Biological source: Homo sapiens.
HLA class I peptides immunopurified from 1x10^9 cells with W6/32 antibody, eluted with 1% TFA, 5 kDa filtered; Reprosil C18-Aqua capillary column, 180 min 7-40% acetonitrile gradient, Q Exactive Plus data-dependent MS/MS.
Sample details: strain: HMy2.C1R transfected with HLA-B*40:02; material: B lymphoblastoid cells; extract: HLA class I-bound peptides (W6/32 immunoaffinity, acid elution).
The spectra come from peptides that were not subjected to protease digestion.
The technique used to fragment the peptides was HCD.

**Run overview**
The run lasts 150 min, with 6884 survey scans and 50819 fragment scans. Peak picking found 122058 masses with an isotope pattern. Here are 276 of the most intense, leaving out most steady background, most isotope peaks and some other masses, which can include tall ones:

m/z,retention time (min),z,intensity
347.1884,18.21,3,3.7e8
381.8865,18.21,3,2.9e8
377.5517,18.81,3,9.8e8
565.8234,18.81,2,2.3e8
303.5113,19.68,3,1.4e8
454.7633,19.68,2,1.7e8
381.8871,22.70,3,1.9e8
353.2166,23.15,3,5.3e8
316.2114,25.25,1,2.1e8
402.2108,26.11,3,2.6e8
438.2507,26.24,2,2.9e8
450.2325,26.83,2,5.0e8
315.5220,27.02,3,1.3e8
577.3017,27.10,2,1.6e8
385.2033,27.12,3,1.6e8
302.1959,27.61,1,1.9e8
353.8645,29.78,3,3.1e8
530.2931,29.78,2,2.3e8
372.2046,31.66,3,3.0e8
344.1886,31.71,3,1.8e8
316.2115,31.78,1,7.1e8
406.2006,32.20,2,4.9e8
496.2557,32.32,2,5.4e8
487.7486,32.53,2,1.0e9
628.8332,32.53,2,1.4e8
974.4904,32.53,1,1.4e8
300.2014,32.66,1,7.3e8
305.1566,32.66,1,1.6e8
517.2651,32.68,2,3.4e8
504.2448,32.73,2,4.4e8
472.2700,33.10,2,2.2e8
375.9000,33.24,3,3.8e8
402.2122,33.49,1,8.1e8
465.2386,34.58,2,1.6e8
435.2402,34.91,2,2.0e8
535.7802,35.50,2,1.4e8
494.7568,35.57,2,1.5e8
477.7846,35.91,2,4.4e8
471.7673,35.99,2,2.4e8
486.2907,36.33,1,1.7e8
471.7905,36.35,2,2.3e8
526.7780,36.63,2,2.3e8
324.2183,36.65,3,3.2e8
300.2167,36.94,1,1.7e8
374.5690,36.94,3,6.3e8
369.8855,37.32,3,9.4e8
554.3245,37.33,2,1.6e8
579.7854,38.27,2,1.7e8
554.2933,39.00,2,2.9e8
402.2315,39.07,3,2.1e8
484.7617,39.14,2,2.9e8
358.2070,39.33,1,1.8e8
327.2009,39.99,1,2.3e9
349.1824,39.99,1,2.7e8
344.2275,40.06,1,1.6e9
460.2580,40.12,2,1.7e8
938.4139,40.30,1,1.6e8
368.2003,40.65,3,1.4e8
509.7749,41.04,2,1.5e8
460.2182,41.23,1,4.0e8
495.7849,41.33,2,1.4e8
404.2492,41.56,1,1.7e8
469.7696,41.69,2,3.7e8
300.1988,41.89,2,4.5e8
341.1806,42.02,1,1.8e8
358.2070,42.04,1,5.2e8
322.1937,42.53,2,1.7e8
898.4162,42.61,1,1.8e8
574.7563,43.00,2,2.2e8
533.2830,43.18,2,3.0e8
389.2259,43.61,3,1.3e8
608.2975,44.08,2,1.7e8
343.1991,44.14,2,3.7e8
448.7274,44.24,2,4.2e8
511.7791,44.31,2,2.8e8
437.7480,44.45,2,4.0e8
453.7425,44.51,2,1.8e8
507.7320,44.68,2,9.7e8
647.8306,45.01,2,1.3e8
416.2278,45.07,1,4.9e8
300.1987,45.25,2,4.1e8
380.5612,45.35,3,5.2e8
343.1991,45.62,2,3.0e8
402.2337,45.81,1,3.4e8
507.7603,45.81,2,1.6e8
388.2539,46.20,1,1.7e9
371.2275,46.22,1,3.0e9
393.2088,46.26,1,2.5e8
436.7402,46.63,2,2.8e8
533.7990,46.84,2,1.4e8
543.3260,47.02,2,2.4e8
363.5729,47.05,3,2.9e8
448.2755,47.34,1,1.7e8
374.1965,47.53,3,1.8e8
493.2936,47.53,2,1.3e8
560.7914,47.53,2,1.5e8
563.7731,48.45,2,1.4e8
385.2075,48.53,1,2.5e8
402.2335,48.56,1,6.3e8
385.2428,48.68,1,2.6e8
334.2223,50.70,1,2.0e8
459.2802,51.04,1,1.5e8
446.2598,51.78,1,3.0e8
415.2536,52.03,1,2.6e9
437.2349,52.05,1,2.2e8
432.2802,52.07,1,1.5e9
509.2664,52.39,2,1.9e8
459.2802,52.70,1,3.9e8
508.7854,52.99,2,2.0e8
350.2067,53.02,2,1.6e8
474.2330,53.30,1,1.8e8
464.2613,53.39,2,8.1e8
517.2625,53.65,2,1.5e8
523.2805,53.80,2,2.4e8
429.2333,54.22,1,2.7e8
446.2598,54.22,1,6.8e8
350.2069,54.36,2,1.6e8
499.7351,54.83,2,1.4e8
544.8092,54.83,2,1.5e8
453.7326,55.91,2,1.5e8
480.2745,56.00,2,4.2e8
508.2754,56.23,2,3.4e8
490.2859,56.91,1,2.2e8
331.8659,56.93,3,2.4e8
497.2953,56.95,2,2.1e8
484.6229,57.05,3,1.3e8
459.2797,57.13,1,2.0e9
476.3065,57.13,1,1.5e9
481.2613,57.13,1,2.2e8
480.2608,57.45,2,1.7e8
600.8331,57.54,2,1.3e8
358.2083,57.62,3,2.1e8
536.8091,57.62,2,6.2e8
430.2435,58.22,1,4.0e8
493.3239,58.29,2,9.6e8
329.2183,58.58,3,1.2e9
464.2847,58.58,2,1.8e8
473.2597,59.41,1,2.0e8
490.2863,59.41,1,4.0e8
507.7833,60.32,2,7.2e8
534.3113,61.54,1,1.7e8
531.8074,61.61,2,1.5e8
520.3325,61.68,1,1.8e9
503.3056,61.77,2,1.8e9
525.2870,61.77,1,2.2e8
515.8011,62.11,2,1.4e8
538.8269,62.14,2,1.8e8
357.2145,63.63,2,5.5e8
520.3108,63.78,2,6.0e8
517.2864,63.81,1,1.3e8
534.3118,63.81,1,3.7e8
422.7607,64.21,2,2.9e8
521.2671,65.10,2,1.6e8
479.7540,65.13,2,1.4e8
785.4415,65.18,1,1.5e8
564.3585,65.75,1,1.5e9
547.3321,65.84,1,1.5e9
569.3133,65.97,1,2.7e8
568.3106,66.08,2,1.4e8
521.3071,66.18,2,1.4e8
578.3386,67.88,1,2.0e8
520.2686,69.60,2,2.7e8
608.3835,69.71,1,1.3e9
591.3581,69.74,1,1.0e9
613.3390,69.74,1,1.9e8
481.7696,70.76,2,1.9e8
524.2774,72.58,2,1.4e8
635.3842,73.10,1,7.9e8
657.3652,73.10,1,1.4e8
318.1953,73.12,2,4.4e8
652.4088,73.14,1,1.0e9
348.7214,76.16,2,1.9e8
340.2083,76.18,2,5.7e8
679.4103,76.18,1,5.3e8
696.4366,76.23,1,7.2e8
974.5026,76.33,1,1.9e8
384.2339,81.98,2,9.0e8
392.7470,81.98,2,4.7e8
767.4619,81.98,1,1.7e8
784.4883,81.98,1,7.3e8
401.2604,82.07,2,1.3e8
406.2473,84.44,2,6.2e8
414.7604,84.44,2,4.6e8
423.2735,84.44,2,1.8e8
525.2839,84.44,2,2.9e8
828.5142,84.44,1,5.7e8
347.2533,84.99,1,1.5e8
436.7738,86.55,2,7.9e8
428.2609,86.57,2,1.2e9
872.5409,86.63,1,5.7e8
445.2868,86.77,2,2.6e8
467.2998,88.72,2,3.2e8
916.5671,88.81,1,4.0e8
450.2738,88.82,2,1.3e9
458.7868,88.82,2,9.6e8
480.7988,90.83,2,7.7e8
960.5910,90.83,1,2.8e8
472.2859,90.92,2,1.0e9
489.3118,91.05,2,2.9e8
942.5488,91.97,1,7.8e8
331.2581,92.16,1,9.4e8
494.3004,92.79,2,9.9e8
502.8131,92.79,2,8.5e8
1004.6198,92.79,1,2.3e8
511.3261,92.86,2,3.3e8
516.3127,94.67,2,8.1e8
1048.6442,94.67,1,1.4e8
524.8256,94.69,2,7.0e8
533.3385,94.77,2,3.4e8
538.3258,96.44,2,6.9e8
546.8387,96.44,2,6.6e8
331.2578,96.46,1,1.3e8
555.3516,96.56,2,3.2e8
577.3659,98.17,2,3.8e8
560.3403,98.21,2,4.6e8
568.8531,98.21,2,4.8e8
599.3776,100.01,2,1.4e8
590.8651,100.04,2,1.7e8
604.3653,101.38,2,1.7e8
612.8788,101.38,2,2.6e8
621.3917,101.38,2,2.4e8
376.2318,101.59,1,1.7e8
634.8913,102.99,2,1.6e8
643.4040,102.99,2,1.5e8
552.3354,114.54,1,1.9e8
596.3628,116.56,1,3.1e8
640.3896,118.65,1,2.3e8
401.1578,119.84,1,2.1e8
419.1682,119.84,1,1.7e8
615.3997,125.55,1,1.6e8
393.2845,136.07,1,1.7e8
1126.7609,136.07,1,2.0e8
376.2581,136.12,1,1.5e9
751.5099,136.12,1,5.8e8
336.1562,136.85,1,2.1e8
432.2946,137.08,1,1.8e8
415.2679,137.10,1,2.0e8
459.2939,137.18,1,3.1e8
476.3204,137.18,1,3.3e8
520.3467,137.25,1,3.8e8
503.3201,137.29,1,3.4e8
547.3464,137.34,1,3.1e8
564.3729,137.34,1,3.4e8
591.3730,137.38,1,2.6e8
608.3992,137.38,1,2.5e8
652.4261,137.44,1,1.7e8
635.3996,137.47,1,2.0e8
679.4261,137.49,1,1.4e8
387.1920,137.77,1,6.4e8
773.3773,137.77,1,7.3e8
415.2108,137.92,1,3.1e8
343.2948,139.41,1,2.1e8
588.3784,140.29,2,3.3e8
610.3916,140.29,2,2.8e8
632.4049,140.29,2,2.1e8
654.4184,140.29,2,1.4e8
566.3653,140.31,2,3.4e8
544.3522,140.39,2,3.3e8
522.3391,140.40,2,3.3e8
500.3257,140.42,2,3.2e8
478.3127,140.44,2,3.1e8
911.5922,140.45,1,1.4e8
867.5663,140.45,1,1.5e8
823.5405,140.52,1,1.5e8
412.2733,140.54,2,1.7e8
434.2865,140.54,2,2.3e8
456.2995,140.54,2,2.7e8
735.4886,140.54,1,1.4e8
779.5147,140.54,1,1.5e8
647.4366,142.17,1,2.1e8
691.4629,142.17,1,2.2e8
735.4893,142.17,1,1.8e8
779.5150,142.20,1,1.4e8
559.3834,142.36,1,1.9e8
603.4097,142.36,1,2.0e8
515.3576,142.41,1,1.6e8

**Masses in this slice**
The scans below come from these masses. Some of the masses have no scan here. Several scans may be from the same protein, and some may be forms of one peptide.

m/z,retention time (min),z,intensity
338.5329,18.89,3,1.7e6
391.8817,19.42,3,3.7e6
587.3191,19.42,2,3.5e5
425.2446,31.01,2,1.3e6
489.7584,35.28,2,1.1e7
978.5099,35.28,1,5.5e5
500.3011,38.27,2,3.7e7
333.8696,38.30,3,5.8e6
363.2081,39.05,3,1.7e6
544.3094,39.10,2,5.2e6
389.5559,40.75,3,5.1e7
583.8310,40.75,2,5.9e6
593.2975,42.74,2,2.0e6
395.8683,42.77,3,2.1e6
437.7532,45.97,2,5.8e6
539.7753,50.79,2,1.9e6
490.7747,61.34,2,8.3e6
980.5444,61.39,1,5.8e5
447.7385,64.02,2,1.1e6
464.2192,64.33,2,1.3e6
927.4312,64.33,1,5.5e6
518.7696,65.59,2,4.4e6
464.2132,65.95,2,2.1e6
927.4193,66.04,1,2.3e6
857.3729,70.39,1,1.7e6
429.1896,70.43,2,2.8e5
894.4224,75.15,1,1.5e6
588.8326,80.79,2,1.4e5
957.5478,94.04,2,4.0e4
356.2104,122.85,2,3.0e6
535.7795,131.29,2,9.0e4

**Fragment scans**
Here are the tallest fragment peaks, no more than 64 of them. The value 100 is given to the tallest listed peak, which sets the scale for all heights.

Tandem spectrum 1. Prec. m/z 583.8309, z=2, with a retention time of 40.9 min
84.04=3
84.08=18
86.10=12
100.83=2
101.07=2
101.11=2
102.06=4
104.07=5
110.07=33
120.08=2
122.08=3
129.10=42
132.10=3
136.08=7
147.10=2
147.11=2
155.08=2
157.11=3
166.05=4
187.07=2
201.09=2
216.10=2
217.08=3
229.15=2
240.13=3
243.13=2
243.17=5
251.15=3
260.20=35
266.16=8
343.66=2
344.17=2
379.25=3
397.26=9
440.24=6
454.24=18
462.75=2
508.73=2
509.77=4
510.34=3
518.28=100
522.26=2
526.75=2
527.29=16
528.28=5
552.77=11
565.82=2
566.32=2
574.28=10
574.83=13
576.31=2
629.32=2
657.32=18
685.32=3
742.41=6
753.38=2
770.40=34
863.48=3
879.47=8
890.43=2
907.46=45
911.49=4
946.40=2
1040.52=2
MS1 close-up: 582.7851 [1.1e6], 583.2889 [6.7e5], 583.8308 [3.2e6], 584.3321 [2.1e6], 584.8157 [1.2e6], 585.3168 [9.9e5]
Fragment matches:
132.10: y1 +L
260.20: y2 +K
397.26: y3 +H
510.34: y4 +L
657.32: b5
770.40: b6 +L
907.46: b7 +H
454.24: b7^2
518.28: b8^2 +K
243.17: y2-NH3
379.25: y3-H2O
753.38: b6-NH3
890.43: b7-NH3
509.77: b8-NH3^2
629.32: a5
742.41: a6
879.47: a7
243.13: internal-EI
251.15: internal-LH
266.16: internal-HK
84.04: imm E-H2O
84.08: imm K-NH3
86.10: imm L/I
101.11: imm K
102.06: imm E
110.07: imm H
Proposed sequence: REIEELHKL (0.99)
Protein: Protein orai-2 (ORAI2, Q96SN7)

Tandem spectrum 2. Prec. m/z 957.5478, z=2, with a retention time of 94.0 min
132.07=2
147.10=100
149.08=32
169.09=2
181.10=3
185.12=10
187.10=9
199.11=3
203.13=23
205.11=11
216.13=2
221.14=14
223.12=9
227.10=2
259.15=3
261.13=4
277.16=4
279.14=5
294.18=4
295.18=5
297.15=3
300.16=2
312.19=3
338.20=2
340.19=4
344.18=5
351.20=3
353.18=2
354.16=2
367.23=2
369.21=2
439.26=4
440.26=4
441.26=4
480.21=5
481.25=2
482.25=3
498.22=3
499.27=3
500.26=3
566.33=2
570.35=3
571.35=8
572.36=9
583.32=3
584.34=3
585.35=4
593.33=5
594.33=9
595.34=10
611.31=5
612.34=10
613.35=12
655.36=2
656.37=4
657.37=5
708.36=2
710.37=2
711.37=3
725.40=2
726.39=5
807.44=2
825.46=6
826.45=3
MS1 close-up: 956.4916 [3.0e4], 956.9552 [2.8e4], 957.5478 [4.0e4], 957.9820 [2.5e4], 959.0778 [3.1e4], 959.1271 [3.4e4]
Fragment matches: -
Proposed sequence: unidentified

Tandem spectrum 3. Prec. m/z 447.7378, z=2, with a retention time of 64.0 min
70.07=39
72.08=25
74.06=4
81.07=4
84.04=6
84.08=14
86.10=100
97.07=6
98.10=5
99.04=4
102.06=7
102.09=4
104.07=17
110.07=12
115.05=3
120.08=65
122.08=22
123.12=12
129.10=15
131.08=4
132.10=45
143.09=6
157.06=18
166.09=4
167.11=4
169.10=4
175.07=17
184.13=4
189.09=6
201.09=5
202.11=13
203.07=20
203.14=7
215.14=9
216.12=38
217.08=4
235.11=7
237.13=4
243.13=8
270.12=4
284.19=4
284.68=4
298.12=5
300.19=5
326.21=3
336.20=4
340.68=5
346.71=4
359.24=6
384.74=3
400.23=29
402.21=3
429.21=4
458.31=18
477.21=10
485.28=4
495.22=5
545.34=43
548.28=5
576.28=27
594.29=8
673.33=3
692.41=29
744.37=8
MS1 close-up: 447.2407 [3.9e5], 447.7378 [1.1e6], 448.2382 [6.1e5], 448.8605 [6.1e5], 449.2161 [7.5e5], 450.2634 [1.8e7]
Fragment matches:
132.10: y1 +L
203.14: y2 +A
359.24: y3 +R
458.31: y4 +V
545.34: y5 +S
692.41: y6 +F
346.71: y6^2
203.07: b2 +SD
175.07: a2
235.11: internal-FS
72.08: imm V
86.10: imm L/I
120.08: imm F
Proposed sequence: SDFSVRAL (0.99)
Protein: Metal transporter CNNM4 (CNNM4, Q6P4Q7)

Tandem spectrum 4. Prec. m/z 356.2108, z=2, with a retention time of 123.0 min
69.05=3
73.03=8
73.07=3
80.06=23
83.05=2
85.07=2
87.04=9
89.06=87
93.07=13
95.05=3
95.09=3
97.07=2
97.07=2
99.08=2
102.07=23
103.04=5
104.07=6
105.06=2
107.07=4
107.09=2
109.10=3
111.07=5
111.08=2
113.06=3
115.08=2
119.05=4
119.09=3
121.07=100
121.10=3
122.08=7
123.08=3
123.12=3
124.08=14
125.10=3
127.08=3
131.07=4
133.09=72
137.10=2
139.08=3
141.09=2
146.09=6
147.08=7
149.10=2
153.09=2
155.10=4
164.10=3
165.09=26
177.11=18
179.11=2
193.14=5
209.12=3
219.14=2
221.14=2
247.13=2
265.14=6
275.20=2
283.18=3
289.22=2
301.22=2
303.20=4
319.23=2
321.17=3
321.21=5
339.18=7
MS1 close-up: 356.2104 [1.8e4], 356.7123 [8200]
Fragment matches: -
Proposed sequence: not identified

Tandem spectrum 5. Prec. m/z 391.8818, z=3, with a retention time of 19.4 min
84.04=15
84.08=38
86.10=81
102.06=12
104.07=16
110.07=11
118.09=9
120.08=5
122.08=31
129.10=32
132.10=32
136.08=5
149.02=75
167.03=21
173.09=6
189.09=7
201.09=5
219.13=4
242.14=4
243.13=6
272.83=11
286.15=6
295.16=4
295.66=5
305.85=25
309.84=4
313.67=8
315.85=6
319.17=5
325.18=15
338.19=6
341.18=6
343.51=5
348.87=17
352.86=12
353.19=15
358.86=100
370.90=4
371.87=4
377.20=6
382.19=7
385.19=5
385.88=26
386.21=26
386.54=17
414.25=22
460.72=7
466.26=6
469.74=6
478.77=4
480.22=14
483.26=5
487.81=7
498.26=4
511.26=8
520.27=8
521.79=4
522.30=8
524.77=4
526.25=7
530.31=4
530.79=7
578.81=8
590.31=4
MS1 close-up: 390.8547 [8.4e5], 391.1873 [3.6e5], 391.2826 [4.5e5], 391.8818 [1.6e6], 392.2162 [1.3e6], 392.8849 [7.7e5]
Fragment matches:
118.09: y1 +V
219.13: y2 +T
305.85: y7^3
348.87: y8^3 +E
286.15: b4^2
469.74: b7-NH3^2
520.27: b8-NH3^2
102.06: a1
385.88: precursor-H2O^3
386.21: precursor-NH3^3
84.04: imm E-H2O
Proposed sequence: EERRVRETV (0.90)
Protein: U3 small nucleolar RNA-associated protein NOL7 (NOL7, Q9UMY1)

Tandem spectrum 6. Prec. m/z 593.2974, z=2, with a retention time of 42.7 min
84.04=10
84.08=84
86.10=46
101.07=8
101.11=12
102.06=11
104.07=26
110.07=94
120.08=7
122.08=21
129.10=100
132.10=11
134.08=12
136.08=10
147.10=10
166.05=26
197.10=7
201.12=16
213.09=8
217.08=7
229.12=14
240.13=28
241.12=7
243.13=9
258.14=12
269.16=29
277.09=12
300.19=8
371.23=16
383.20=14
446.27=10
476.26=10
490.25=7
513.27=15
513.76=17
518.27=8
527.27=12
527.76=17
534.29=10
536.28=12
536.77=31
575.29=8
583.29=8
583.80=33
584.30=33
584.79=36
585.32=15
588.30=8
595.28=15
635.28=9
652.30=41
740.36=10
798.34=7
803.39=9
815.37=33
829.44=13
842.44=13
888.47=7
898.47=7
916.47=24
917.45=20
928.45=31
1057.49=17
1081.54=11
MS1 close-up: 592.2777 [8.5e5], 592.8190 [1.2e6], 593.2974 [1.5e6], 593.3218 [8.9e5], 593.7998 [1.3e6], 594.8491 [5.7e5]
Fragment matches:
132.10: y1 +L
269.16: y2 +H
383.20: y3 +N
595.28: y5 +PD
652.30: y6 +G
815.37: y7 +Y
928.45: y8 +L
1057.49: y9 +E
258.14: b2 +KE
371.23: b3 +L
534.29: b4 +Y
803.39: b7 +GPD
635.28: y6-NH3
798.34: y7-NH3
240.13: b2-H2O
241.12: b2-NH3
101.11: a1
213.09: internal-PD
243.13: internal-EL
84.04: imm E-H2O
84.08: imm K-NH3
86.10: imm L/I
102.06: imm E
110.07: imm H
136.08: imm Y
Proposed sequence: KELYGPDNHL (0.99)
Protein: SWI/SNF-related matrix-associated actin-dependent regulator of chromatin subfamily D member 2 (SMARCD2, Q92925)

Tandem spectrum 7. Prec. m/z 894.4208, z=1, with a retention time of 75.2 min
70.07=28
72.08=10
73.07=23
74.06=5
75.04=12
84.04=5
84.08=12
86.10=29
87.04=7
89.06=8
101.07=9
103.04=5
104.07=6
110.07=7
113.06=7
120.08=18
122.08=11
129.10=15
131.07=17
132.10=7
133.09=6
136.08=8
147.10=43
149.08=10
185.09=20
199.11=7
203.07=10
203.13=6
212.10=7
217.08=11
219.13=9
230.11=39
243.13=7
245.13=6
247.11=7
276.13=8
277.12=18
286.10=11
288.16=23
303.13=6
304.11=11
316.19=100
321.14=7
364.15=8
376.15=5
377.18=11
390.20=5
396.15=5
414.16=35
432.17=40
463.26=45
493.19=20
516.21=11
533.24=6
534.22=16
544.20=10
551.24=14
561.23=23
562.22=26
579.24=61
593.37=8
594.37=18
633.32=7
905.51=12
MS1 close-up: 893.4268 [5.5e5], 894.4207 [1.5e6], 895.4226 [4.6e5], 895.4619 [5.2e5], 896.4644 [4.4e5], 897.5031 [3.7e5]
Fragment matches:
132.10: y1 +L
219.13: y2 +S
316.19: y3 +P
463.26: y4 +F
203.07: b2 +SD
304.11: b3 +T
432.17: b4 +Q
579.24: b5 +F
414.16: b4-H2O
561.23: b5-H2O
562.22: b5-NH3
551.24: a5
185.09: internal-PS
212.10: internal-TQ-H2O
217.08: internal-DT
230.11: internal-TQ
245.13: internal-FP
276.13: internal-QF
377.18: internal-TQF
70.07: imm P
74.06: imm T
84.04: imm Q-NH3
86.10: imm L/I
101.07: imm Q
120.08: imm F
Proposed sequence: SDTQFPSL (0.99)
Protein: Protein CDV3 homolog (CDV3, Q9UKY7)

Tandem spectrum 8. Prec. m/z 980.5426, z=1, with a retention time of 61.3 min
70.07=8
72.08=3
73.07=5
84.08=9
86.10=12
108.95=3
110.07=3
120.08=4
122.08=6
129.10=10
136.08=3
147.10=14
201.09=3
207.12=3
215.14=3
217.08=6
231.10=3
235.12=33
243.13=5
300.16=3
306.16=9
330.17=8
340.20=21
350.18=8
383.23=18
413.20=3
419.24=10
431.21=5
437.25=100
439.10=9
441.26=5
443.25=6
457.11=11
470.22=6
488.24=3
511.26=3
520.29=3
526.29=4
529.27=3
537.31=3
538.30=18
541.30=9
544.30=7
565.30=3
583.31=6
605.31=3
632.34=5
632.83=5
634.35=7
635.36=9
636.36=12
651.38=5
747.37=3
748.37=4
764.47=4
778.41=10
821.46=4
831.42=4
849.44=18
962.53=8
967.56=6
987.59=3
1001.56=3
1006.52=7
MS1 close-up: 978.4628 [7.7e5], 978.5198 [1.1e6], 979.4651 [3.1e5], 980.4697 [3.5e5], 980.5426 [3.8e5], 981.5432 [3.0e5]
Fragment matches:
340.20: y3 +HAI
437.25: y4 +P
538.30: y5 +T
651.38: y6 +I
764.47: y7 +L
217.08: b2 +SE
330.17: b3 +L
443.25: b4 +I
544.30: b5 +T
778.41: b7 +PH
849.44: b8 +A
419.24: y4-H2O
520.29: y5-H2O
526.29: b5-H2O
821.46: a8
962.53: precursor-H2O
207.12: internal-PH-CO
215.14: internal-IT
235.12: internal-PH
243.13: internal-EL
306.16: internal-PHA
70.07: imm P
86.10: imm L/I
110.07: imm H
Proposed sequence: SELITPHAI (0.99)
Protein: Transcription factor COE2 (EBF2, Q9HAK2) (or a close relative)

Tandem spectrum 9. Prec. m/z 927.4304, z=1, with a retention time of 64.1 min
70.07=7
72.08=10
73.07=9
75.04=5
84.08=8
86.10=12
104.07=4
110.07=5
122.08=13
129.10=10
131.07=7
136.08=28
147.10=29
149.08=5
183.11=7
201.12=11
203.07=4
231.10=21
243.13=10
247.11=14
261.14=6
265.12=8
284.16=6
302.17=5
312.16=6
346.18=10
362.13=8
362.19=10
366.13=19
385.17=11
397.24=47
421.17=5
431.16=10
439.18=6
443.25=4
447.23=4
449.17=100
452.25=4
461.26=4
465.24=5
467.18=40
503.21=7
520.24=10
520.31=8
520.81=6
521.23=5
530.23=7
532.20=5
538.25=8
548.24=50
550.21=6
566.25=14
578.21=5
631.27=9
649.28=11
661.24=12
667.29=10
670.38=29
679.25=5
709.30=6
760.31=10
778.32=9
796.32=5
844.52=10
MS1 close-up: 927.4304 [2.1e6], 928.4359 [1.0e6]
Fragment matches:
261.14: y2 +EI
362.19: y3 +T
461.26: y4 +V
203.07: b2 +SD
366.13: b3 +Y
467.18: b4 +T
566.25: b5 +V
667.29: b6 +T
243.13: y2-H2O
443.25: y4-H2O
449.17: b4-H2O
548.24: b5-H2O
649.28: b6-H2O
778.32: b7-H2O
439.18: a4
538.25: a5
183.11: internal-TV-H2O
201.12: internal-TV
231.10: internal-TE
247.11: internal-YT-H2O
265.12: internal-YT
284.16: internal-TVT-H2O
302.17: internal-TVT
465.24: internal-YTVT
72.08: imm V
86.10: imm L/I
136.08: imm Y
Proposed sequence: SDYTVTEI (0.99)
Protein: Germinal-center associated nuclear protein (MCM3AP, O60318)

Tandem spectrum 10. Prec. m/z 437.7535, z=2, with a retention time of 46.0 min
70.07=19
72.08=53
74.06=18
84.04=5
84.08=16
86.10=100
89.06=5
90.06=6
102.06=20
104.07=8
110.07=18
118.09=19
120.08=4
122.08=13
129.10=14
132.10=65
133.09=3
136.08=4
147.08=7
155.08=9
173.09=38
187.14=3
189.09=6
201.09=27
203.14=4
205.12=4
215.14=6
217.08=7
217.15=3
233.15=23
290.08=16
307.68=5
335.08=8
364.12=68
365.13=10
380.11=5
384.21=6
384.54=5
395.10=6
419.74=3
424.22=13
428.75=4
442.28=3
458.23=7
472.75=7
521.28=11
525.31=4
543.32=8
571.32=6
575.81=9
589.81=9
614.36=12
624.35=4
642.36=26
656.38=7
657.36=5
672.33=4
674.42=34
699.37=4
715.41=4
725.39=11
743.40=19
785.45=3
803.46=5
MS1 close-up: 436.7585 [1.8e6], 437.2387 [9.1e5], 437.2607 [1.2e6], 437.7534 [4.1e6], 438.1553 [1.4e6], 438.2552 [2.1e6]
Fragment matches:
132.10: y1 +L
233.15: y2 +T
674.42: y6
803.46: y7 +E
201.09: b2 +AE
458.23: b4 +TR
571.32: b5 +I
642.36: b6 +A
743.40: b7 +T
215.14: y2-H2O
785.45: y7-H2O
624.35: b6-H2O
725.39: b7-H2O
173.09: a2
543.32: a5
614.36: a6
715.41: a7
428.75: precursor-H2O^2
442.28: internal-TRIA
74.06: imm T
84.04: imm E-H2O
86.10: imm L/I
102.06: imm E
Proposed sequence: AETRIATL (0.90) / AELRTATL (0.05)
The evidence is split between these peptides.
Protein: tRNA wybutosine-synthesizing protein 2 homolog (TRMT12, Q53H54)

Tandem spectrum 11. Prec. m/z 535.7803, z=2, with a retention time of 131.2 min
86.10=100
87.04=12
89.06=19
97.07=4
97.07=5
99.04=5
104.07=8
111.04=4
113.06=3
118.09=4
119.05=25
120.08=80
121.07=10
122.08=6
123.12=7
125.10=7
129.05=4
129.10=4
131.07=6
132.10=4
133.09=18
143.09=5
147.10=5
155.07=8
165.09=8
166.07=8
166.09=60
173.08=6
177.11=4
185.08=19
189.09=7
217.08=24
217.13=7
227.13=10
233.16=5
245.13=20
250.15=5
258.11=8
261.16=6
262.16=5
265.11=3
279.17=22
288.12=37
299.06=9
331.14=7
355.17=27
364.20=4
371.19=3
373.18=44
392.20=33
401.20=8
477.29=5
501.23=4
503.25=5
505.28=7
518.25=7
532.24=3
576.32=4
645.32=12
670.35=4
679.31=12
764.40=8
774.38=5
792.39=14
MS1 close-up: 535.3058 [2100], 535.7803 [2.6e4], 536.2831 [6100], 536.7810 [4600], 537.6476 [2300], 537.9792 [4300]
Fragment matches:
166.09: y1 +F
279.17: y2 +L
670.35: y5 +PFF
217.08: b2 +SE
288.12: b3 +A
401.20: b4 +L
645.32: b6 +PF
792.39: b7 +F
261.16: y2-H2O
774.38: b7-H2O
189.09: a2
764.40: a7
217.13: internal-PF-CO
245.13: internal-PF
392.20: internal-PFF
505.28: internal-LPFF
86.10: imm L/I
120.08: imm F
Proposed sequence: SEALPFFLF (0.99)
Protein: Kynurenine formamidase (AFMID, Q63HM1)

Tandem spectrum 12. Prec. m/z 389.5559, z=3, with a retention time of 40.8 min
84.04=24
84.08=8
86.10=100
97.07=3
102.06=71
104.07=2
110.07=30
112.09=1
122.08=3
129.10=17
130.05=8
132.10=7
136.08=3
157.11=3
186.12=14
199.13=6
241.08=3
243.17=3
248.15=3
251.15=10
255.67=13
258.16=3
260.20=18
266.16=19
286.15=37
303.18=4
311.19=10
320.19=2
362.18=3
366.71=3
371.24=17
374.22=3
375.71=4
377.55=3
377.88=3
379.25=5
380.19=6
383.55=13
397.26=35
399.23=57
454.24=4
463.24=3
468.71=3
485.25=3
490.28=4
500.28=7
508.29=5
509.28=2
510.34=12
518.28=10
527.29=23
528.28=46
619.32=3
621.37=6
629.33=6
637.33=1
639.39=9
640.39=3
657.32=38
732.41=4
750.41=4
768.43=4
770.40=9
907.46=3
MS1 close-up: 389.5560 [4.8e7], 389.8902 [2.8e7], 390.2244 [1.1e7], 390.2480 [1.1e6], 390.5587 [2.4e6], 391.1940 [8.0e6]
The same neutral mass as scan 1, at another charge and at about the same time. Recurring here: that scan's b6, b7, b7^2, b8^2, y1, y2, y3 and y4.
Fragment matches:
132.10: y1 +L
260.20: y2 +K
397.26: y3 +H
199.13: y3^2
510.34: y4 +L
255.67: y4^2
320.19: y5^2 +E
768.43: y6 +E
286.15: b2 +RE
399.23: b3 +I
528.28: b4 +E
657.32: b5 +E
770.40: b6 +L
907.46: b7 +H
454.24: b7^2
518.28: b8^2 +K
243.17: y2-NH3
379.25: y3-H2O
621.37: y5-H2O
311.19: y5-H2O^2
750.41: y6-H2O
375.71: y6-H2O^2
509.28: b8-H2O^2
258.16: a2
371.24: a3
500.28: a4
629.33: a5
383.55: precursor-H2O^3
251.15: internal-LH
266.16: internal-HK
362.18: internal-ELH-H2O
380.19: internal-ELH
508.29: internal-ELHK
84.04: imm E-H2O
84.08: imm K-NH3
86.10: imm L/I
102.06: imm E
110.07: imm H
112.09: imm R-NH3
Proposed sequence: REIEELHKL (0.99)
Protein: Protein orai-2 (ORAI2, Q96SN7)

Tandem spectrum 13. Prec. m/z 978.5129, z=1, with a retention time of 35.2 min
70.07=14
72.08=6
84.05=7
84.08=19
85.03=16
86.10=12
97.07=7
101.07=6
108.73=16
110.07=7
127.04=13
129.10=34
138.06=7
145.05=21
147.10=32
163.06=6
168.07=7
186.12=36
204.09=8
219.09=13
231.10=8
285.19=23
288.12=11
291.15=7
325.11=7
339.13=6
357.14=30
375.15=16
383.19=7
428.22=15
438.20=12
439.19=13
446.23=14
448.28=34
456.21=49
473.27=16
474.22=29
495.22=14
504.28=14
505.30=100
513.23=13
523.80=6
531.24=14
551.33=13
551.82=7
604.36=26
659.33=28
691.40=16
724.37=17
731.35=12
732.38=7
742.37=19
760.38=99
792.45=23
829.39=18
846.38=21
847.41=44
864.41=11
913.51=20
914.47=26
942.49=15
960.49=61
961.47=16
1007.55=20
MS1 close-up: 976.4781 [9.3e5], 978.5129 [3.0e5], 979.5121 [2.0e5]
Fragment matches:
448.28: y4
505.30: y5 +G
604.36: y6 +V
691.40: y7 +S
792.45: y8 +T
288.12: b3 +GET
375.15: b4 +S
474.22: b5 +V
531.24: b6 +G
659.33: b7 +K
760.38: b8 +T
847.41: b9 +S
456.21: b5-H2O
513.23: b6-H2O
742.37: b8-H2O
446.23: a5
960.49: precursor-H2O
186.12: internal-GK
231.10: internal-ET
285.19: internal-VGK
72.08: imm V
84.05: imm E-H2O
84.08: imm K-NH3
86.10: imm L/I
Proposed sequence: GETSVGKTSL (0.99)
Protein: Midasin (MDN1, Q9NU22)

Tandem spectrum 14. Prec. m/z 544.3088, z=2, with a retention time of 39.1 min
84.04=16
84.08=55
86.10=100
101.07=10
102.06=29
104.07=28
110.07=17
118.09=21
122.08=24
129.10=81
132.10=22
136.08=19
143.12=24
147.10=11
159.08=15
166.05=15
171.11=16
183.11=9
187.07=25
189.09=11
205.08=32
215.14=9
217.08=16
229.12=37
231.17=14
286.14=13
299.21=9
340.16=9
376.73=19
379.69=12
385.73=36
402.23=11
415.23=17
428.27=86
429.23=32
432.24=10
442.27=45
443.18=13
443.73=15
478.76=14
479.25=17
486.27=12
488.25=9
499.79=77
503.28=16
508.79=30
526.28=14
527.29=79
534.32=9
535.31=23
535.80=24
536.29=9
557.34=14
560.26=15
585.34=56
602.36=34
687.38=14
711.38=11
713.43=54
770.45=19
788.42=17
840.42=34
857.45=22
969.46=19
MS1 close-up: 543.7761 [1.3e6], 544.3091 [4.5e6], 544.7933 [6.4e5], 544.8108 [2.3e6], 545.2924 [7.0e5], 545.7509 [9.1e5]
Fragment matches:
205.08: y2 +DA
503.28: y5 +KGI
486.27: b4
585.34: b5 +V
713.43: b6 +K
770.45: b7 +G
385.73: b7^2
442.27: b8^2 +I
499.79: b9^2 +D
187.07: y2-H2O
376.73: b7-H2O^2
557.34: a5
535.31: precursor-H2O^2
535.80: precursor-NH3^2
286.14: internal-GID
299.21: internal-KGI
84.04: imm E-H2O
84.08: imm K-NH3
86.10: imm L/I
102.06: imm E
Proposed sequence: REVTVKGIDA (0.95)
Protein: Prolyl endopeptidase (PREP, P48147)

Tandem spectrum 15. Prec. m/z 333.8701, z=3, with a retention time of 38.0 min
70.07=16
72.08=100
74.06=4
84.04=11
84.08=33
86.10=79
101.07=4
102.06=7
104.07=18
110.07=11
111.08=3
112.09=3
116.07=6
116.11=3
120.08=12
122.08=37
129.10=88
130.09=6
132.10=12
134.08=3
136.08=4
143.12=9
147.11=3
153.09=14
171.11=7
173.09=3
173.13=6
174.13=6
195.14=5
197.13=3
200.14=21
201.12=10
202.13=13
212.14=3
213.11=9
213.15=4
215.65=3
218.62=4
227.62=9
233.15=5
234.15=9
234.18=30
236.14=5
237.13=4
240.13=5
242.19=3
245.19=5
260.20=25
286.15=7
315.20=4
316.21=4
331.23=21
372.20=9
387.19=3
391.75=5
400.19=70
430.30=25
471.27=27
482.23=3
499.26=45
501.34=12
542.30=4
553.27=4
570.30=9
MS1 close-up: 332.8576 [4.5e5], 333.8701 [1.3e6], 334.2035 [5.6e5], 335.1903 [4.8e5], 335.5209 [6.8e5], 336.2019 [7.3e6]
Fragment matches:
132.10: y1 +L
260.20: y2 +K
331.23: y3 +A
430.30: y4 +V
215.65: y4^2
501.34: y5 +A
286.15: b2 +RE
400.19: b3 +N
499.26: b4 +V
570.30: b5 +A
242.19: y2-H2O
482.23: b4-NH3
553.27: b5-NH3
372.20: a3
471.27: a4
542.30: a5
143.12: internal-VA-CO
171.11: internal-VA
200.14: internal-AK
72.08: imm V
84.04: imm E-H2O
84.08: imm K-NH3
86.10: imm L/I
102.06: imm E
112.09: imm R-NH3
Proposed sequence: RENVAVAKL (0.99)
Protein: Splicing regulator SDE2 (SDE2, Q6IQ49)

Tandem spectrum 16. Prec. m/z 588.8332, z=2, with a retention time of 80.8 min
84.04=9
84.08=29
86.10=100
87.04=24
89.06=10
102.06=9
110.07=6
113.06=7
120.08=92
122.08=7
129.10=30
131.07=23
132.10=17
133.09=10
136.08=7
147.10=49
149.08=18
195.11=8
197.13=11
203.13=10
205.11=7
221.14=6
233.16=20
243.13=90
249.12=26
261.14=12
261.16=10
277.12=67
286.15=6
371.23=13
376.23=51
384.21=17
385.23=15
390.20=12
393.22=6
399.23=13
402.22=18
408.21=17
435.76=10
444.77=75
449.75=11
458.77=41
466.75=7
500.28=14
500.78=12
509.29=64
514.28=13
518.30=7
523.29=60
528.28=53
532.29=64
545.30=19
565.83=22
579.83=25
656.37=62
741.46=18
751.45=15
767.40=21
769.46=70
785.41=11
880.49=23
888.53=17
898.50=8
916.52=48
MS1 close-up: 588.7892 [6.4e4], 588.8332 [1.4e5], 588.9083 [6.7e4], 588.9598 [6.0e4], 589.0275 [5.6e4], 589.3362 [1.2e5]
Fragment matches:
408.21: y3 +LEF
532.29: y8^2
243.13: b2 +LE
399.23: b3 +R
528.28: b4 +E
656.37: b5 +K
769.46: b6 +L
385.23: b6^2
277.12: y2-H2O
390.20: y3-H2O
916.52: y7-H2O
458.77: y7-H2O^2
523.29: y8-H2O^2
751.45: b6-H2O
376.23: b6-H2O^2
500.28: a4
741.46: a6
579.83: precursor-H2O^2
286.15: internal-ER
84.04: imm E-H2O
84.08: imm K-NH3
86.10: imm L/I
102.06: imm E
120.08: imm F
Proposed sequence: LEREKLLEF (0.90)
Protein: NADPH-dependent diflavin oxidoreductase 1 (NDOR1, Q9UHB4)

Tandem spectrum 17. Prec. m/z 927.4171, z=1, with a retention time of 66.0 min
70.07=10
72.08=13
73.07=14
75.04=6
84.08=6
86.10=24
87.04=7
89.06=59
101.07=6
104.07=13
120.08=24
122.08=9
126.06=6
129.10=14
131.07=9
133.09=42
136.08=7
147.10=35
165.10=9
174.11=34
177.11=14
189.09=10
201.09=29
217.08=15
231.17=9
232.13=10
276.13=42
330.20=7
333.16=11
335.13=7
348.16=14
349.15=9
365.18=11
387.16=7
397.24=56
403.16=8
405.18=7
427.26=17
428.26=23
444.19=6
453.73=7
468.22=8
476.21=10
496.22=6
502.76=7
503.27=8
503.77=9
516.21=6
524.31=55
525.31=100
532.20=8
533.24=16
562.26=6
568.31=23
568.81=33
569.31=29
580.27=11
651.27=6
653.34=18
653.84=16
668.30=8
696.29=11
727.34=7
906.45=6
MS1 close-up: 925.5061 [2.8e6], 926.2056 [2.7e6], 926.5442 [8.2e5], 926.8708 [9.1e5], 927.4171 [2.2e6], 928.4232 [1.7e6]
Fragment matches:
232.13: y2 +NV
580.27: y5 +QGY
727.34: y6 +F
201.09: b2 +AE
348.16: b3 +F
476.21: b4 +Q
533.24: b5 +G
696.29: b6 +Y
516.21: b5-NH3
668.30: a6
72.08: imm V
101.07: imm Q
120.08: imm F
136.08: imm Y
Proposed sequence: AEFQGYNV (0.90)
Protein: Germinal-center associated nuclear protein (MCM3AP, O60318)

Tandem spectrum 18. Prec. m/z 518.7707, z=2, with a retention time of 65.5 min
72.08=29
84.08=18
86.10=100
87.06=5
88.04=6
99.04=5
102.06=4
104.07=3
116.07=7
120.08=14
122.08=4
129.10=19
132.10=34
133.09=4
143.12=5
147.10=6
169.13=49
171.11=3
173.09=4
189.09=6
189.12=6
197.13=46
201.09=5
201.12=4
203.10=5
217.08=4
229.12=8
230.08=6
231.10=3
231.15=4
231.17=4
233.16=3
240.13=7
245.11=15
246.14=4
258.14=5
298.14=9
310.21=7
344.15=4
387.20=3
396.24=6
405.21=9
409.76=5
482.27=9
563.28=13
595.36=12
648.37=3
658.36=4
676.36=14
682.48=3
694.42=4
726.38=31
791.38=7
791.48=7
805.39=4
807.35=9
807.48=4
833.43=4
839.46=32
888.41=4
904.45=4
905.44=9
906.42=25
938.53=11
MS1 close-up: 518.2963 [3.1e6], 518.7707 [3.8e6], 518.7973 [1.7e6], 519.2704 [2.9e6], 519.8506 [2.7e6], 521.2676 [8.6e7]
Fragment matches:
132.10: y1 +L
246.14: y2 +N
258.14: b2 +KE
405.21: b3 +F
563.28: b5 +TG
676.36: b6 +I
905.44: b8 +DN
229.12: y2-NH3
344.15: y3-NH3
240.13: b2-H2O
658.36: b6-H2O
888.41: b8-NH3
648.37: a6
84.08: imm K-NH3
86.10: imm L/I
87.06: imm N
88.04: imm D
102.06: imm E
120.08: imm F
Proposed sequence: KEFTGIDNL (0.99)
Protein: Midasin (MDN1, Q9NU22)

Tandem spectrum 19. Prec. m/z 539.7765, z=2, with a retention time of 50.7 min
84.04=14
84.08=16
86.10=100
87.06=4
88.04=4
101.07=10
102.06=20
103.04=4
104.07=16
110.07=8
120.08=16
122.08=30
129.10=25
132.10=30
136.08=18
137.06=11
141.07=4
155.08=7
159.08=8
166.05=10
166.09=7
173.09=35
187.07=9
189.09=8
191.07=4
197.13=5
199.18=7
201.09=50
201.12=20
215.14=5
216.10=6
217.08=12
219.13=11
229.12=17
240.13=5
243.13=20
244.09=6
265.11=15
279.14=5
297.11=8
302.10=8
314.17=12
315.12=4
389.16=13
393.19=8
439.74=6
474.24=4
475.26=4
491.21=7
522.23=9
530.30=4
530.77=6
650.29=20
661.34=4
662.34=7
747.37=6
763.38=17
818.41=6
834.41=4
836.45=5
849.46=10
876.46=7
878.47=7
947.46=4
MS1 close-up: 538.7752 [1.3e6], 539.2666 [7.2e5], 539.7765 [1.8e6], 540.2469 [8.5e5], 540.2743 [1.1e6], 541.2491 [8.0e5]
Fragment matches:
132.10: y1 +L
878.47: y7
439.74: y7^2
201.09: b2 +AE
818.41: b7
243.13: y2-H2O
173.09: a2
530.77: precursor-H2O^2
84.04: imm E-H2O
84.08: imm K-NH3
86.10: imm L/I
101.07: imm Q
102.06: imm E
Proposed sequence: AETM[Oxidation]QKLEL (0.90)
Protein: E3 ubiquitin-protein ligase TRIM68 (TRIM68, Q6AZZ1)

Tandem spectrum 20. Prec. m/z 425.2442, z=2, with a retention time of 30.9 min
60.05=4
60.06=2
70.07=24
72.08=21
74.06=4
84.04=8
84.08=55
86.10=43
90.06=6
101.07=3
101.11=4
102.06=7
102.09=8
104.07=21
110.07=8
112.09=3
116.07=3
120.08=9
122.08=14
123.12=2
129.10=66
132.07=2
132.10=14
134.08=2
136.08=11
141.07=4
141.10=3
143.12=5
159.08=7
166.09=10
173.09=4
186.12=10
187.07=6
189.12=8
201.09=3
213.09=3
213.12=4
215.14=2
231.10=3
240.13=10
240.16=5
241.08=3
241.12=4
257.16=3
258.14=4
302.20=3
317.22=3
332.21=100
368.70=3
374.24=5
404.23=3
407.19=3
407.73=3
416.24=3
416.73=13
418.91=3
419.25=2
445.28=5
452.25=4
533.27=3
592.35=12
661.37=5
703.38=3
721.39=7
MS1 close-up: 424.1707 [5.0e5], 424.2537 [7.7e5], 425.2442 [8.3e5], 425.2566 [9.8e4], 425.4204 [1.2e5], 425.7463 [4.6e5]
Fragment matches:
132.10: y1 +L
189.12: y2 +G
317.22: y3 +K
374.24: y4 +G
445.28: y5 +A
592.35: y6 +F
721.39: y7 +E
258.14: b2 +KE
533.27: b5 +FAG
661.37: b6 +K
703.38: y7-H2O
240.13: b2-H2O
241.12: b2-NH3
101.11: a1
416.24: precursor-H2O^2
416.73: precursor-NH3^2
257.16: internal-AGK
404.23: internal-FAGK
84.04: imm E-H2O
84.08: imm K-NH3
86.10: imm L/I
102.06: imm E
120.08: imm F
Proposed sequence: KEFAGKGL (0.99)
Protein: Phosphomannomutase 2 (PMM2, O15305)

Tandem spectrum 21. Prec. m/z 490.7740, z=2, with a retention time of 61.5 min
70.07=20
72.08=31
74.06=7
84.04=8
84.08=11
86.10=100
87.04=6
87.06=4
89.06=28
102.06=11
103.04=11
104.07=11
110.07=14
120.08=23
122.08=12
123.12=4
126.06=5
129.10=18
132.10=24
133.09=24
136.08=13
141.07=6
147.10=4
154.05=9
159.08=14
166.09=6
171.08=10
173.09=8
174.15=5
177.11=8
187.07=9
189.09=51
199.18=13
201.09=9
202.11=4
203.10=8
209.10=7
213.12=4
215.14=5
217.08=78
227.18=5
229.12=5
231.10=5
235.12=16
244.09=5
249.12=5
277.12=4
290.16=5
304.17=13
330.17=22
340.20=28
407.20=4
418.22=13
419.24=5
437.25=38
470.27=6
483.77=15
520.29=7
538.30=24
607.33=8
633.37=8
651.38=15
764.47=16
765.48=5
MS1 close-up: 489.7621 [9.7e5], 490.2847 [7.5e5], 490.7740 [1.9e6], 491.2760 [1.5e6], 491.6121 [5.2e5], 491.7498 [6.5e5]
The same neutral mass as scan 8, in a different charge state and at about the same time. Shared peaks include that scan's b2, b3, y3, y4, y5, y6 and y7.
Fragment matches:
132.10: y1 +I
340.20: y3 +HA
437.25: y4 +P
538.30: y5 +T
651.38: y6 +I
764.47: y7 +L
217.08: b2 +SE
330.17: b3 +L
419.24: y4-H2O
520.29: y5-H2O
633.37: y6-H2O
189.09: a2
199.18: internal-LI-CO
209.10: internal-HA
215.14: internal-IT
227.18: internal-LI
235.12: internal-PH
407.20: internal-TPHA
70.07: imm P
74.06: imm T
84.04: imm E-H2O
86.10: imm L/I
102.06: imm E
110.07: imm H
Proposed sequence: SELITPHAI (0.99)
Protein: Transcription factor COE2 (EBF2, Q9HAK2) (or a close relative)

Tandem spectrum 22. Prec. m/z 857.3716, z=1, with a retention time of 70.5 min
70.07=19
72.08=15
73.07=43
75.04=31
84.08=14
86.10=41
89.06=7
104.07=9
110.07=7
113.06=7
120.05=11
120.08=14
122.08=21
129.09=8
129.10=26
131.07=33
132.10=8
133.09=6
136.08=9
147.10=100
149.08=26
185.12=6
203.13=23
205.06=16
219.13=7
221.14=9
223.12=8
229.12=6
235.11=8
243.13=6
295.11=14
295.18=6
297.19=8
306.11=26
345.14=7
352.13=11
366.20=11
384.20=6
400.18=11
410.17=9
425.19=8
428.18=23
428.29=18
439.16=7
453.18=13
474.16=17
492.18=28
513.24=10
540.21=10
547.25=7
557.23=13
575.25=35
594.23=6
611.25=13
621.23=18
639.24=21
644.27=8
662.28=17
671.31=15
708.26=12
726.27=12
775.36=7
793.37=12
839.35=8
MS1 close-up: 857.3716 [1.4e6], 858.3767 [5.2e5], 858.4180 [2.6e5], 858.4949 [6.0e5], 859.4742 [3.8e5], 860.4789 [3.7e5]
Fragment matches:
132.10: y1 +L
219.13: y2 +S
366.20: y3 +F
513.24: y4 +M[Oxidation]
671.31: y6 +TG
345.14: b4
492.18: b5 +M[Oxidation]
639.24: b6 +F
726.27: b7 +S
428.18: b5-CH4SO
474.16: b5-H2O
575.25: b6-CH4SO
621.23: b6-H2O
662.28: b7-CH4SO
708.26: b7-H2O
611.25: a6
793.37: precursor-CH4SO
306.11: internal-TGM[Oxidation]
352.13: internal-GM[Oxidation]F
439.16: internal-GM[Oxidation]FS
453.18: internal-TGM[Oxidation]F
86.10: imm L/I
120.08: imm F
Proposed sequence: GETGM[Oxidation]FSL (0.99)
Protein: pre-rRNA 2'-O-ribose RNA methyltransferase FTSJ3 (FTSJ3, Q8IY81)

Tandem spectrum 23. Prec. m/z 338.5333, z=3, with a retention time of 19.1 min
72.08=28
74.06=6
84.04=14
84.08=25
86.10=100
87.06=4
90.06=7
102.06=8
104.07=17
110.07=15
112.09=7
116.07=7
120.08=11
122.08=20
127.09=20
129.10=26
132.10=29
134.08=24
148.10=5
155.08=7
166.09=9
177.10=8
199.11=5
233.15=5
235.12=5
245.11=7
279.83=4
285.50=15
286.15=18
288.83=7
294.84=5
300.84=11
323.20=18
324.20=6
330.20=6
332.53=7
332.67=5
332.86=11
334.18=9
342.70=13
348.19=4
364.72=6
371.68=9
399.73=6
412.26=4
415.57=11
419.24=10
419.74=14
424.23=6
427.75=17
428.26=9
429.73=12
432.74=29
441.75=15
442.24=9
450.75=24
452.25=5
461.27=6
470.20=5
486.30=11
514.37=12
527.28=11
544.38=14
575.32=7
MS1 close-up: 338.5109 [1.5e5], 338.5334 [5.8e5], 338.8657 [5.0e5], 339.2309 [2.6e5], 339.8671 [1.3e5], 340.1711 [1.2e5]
Fragment matches:
132.10: y1 +L
233.15: y2 +T
330.20: y3 +P
486.30: y4 +R
364.72: y6^2 +NK
286.15: b2 +RE
342.70: b5^2 +NKR
441.75: b7^2 +PT
334.18: b5-NH3^2
432.74: b7-H2O^2
332.53: precursor-H2O^3
332.86: precursor-NH3^3
74.06: imm T
84.04: imm E-H2O
84.08: imm K-NH3
86.10: imm L/I
87.06: imm N
102.06: imm E
112.09: imm R-NH3
Proposed sequence: RENKRPTL (0.99)
Protein: Midasin (MDN1, Q9NU22)

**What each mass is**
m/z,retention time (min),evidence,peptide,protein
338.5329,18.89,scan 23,RENKRPTL,MDN1
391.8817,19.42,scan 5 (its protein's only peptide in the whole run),EERRVRETV,NOL7 (rests on one peptide)
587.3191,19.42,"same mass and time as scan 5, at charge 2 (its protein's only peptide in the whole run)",EERRVRETV,NOL7 (rests on one peptide)
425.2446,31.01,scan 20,KEFAGKGL,PMM2
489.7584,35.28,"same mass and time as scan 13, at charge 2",GETSVGKTSL,MDN1
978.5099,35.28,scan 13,GETSVGKTSL,MDN1
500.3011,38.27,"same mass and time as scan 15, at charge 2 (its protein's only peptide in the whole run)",RENVAVAKL,SDE2 (rests on one peptide)
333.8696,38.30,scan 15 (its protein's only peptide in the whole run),RENVAVAKL,SDE2 (rests on one peptide)
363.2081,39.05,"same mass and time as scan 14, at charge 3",REVTVKGIDA,PREP
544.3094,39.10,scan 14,REVTVKGIDA,PREP
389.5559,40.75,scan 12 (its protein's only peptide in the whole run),REIEELHKL,ORAI2 (rests on one peptide)
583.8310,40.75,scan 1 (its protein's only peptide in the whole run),REIEELHKL,ORAI2 (rests on one peptide)
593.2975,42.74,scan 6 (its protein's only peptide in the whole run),KELYGPDNHL,SMARCD2 (rests on one peptide)
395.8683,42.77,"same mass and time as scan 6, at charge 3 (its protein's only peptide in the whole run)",KELYGPDNHL,SMARCD2 (rests on one peptide)
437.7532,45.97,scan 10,AETRIATL,TRMT12
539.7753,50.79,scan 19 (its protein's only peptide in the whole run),AETM[Oxidation]QKLEL,TRIM68 (rests on one peptide)
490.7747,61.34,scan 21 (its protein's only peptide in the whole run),SELITPHAI,EBF2 (or a close relative) (rests on one peptide)
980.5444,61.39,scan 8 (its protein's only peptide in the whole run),SELITPHAI,EBF2 (or a close relative) (rests on one peptide)
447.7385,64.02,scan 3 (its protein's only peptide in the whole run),SDFSVRAL,CNNM4 (rests on one peptide)
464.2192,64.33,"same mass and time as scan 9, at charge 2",SDYTVTEI,MCM3AP
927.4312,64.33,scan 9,SDYTVTEI,MCM3AP
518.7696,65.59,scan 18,KEFTGIDNL,MDN1
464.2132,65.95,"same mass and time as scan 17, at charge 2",AEFQGYNV,MCM3AP
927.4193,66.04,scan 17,AEFQGYNV,MCM3AP
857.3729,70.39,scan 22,GETGM[Oxidation]FSL,FTSJ3
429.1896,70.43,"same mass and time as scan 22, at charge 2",GETGM[Oxidation]FSL,FTSJ3
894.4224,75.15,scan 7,SDTQFPSL,CDV3
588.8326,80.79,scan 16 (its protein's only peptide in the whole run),LEREKLLEF,NDOR1 (rests on one peptide)
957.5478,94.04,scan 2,unassigned,-
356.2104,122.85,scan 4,unassigned,-
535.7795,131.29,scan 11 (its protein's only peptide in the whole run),SEALPFFLF,AFMID (rests on one peptide)

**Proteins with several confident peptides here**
- Scans 9 and 17: 2 peptides of Germinal-center associated nuclear protein (MCM3AP, O60318). These scans cover residues 804-811 and 1530-1537 of its 1980 residues.
- Scans 13, 18 and 23: 3 peptides of Midasin (MDN1, Q9NU22). These scans cover residues 533-540, 1084-1093 and 1695-1703 of its 5596 residues.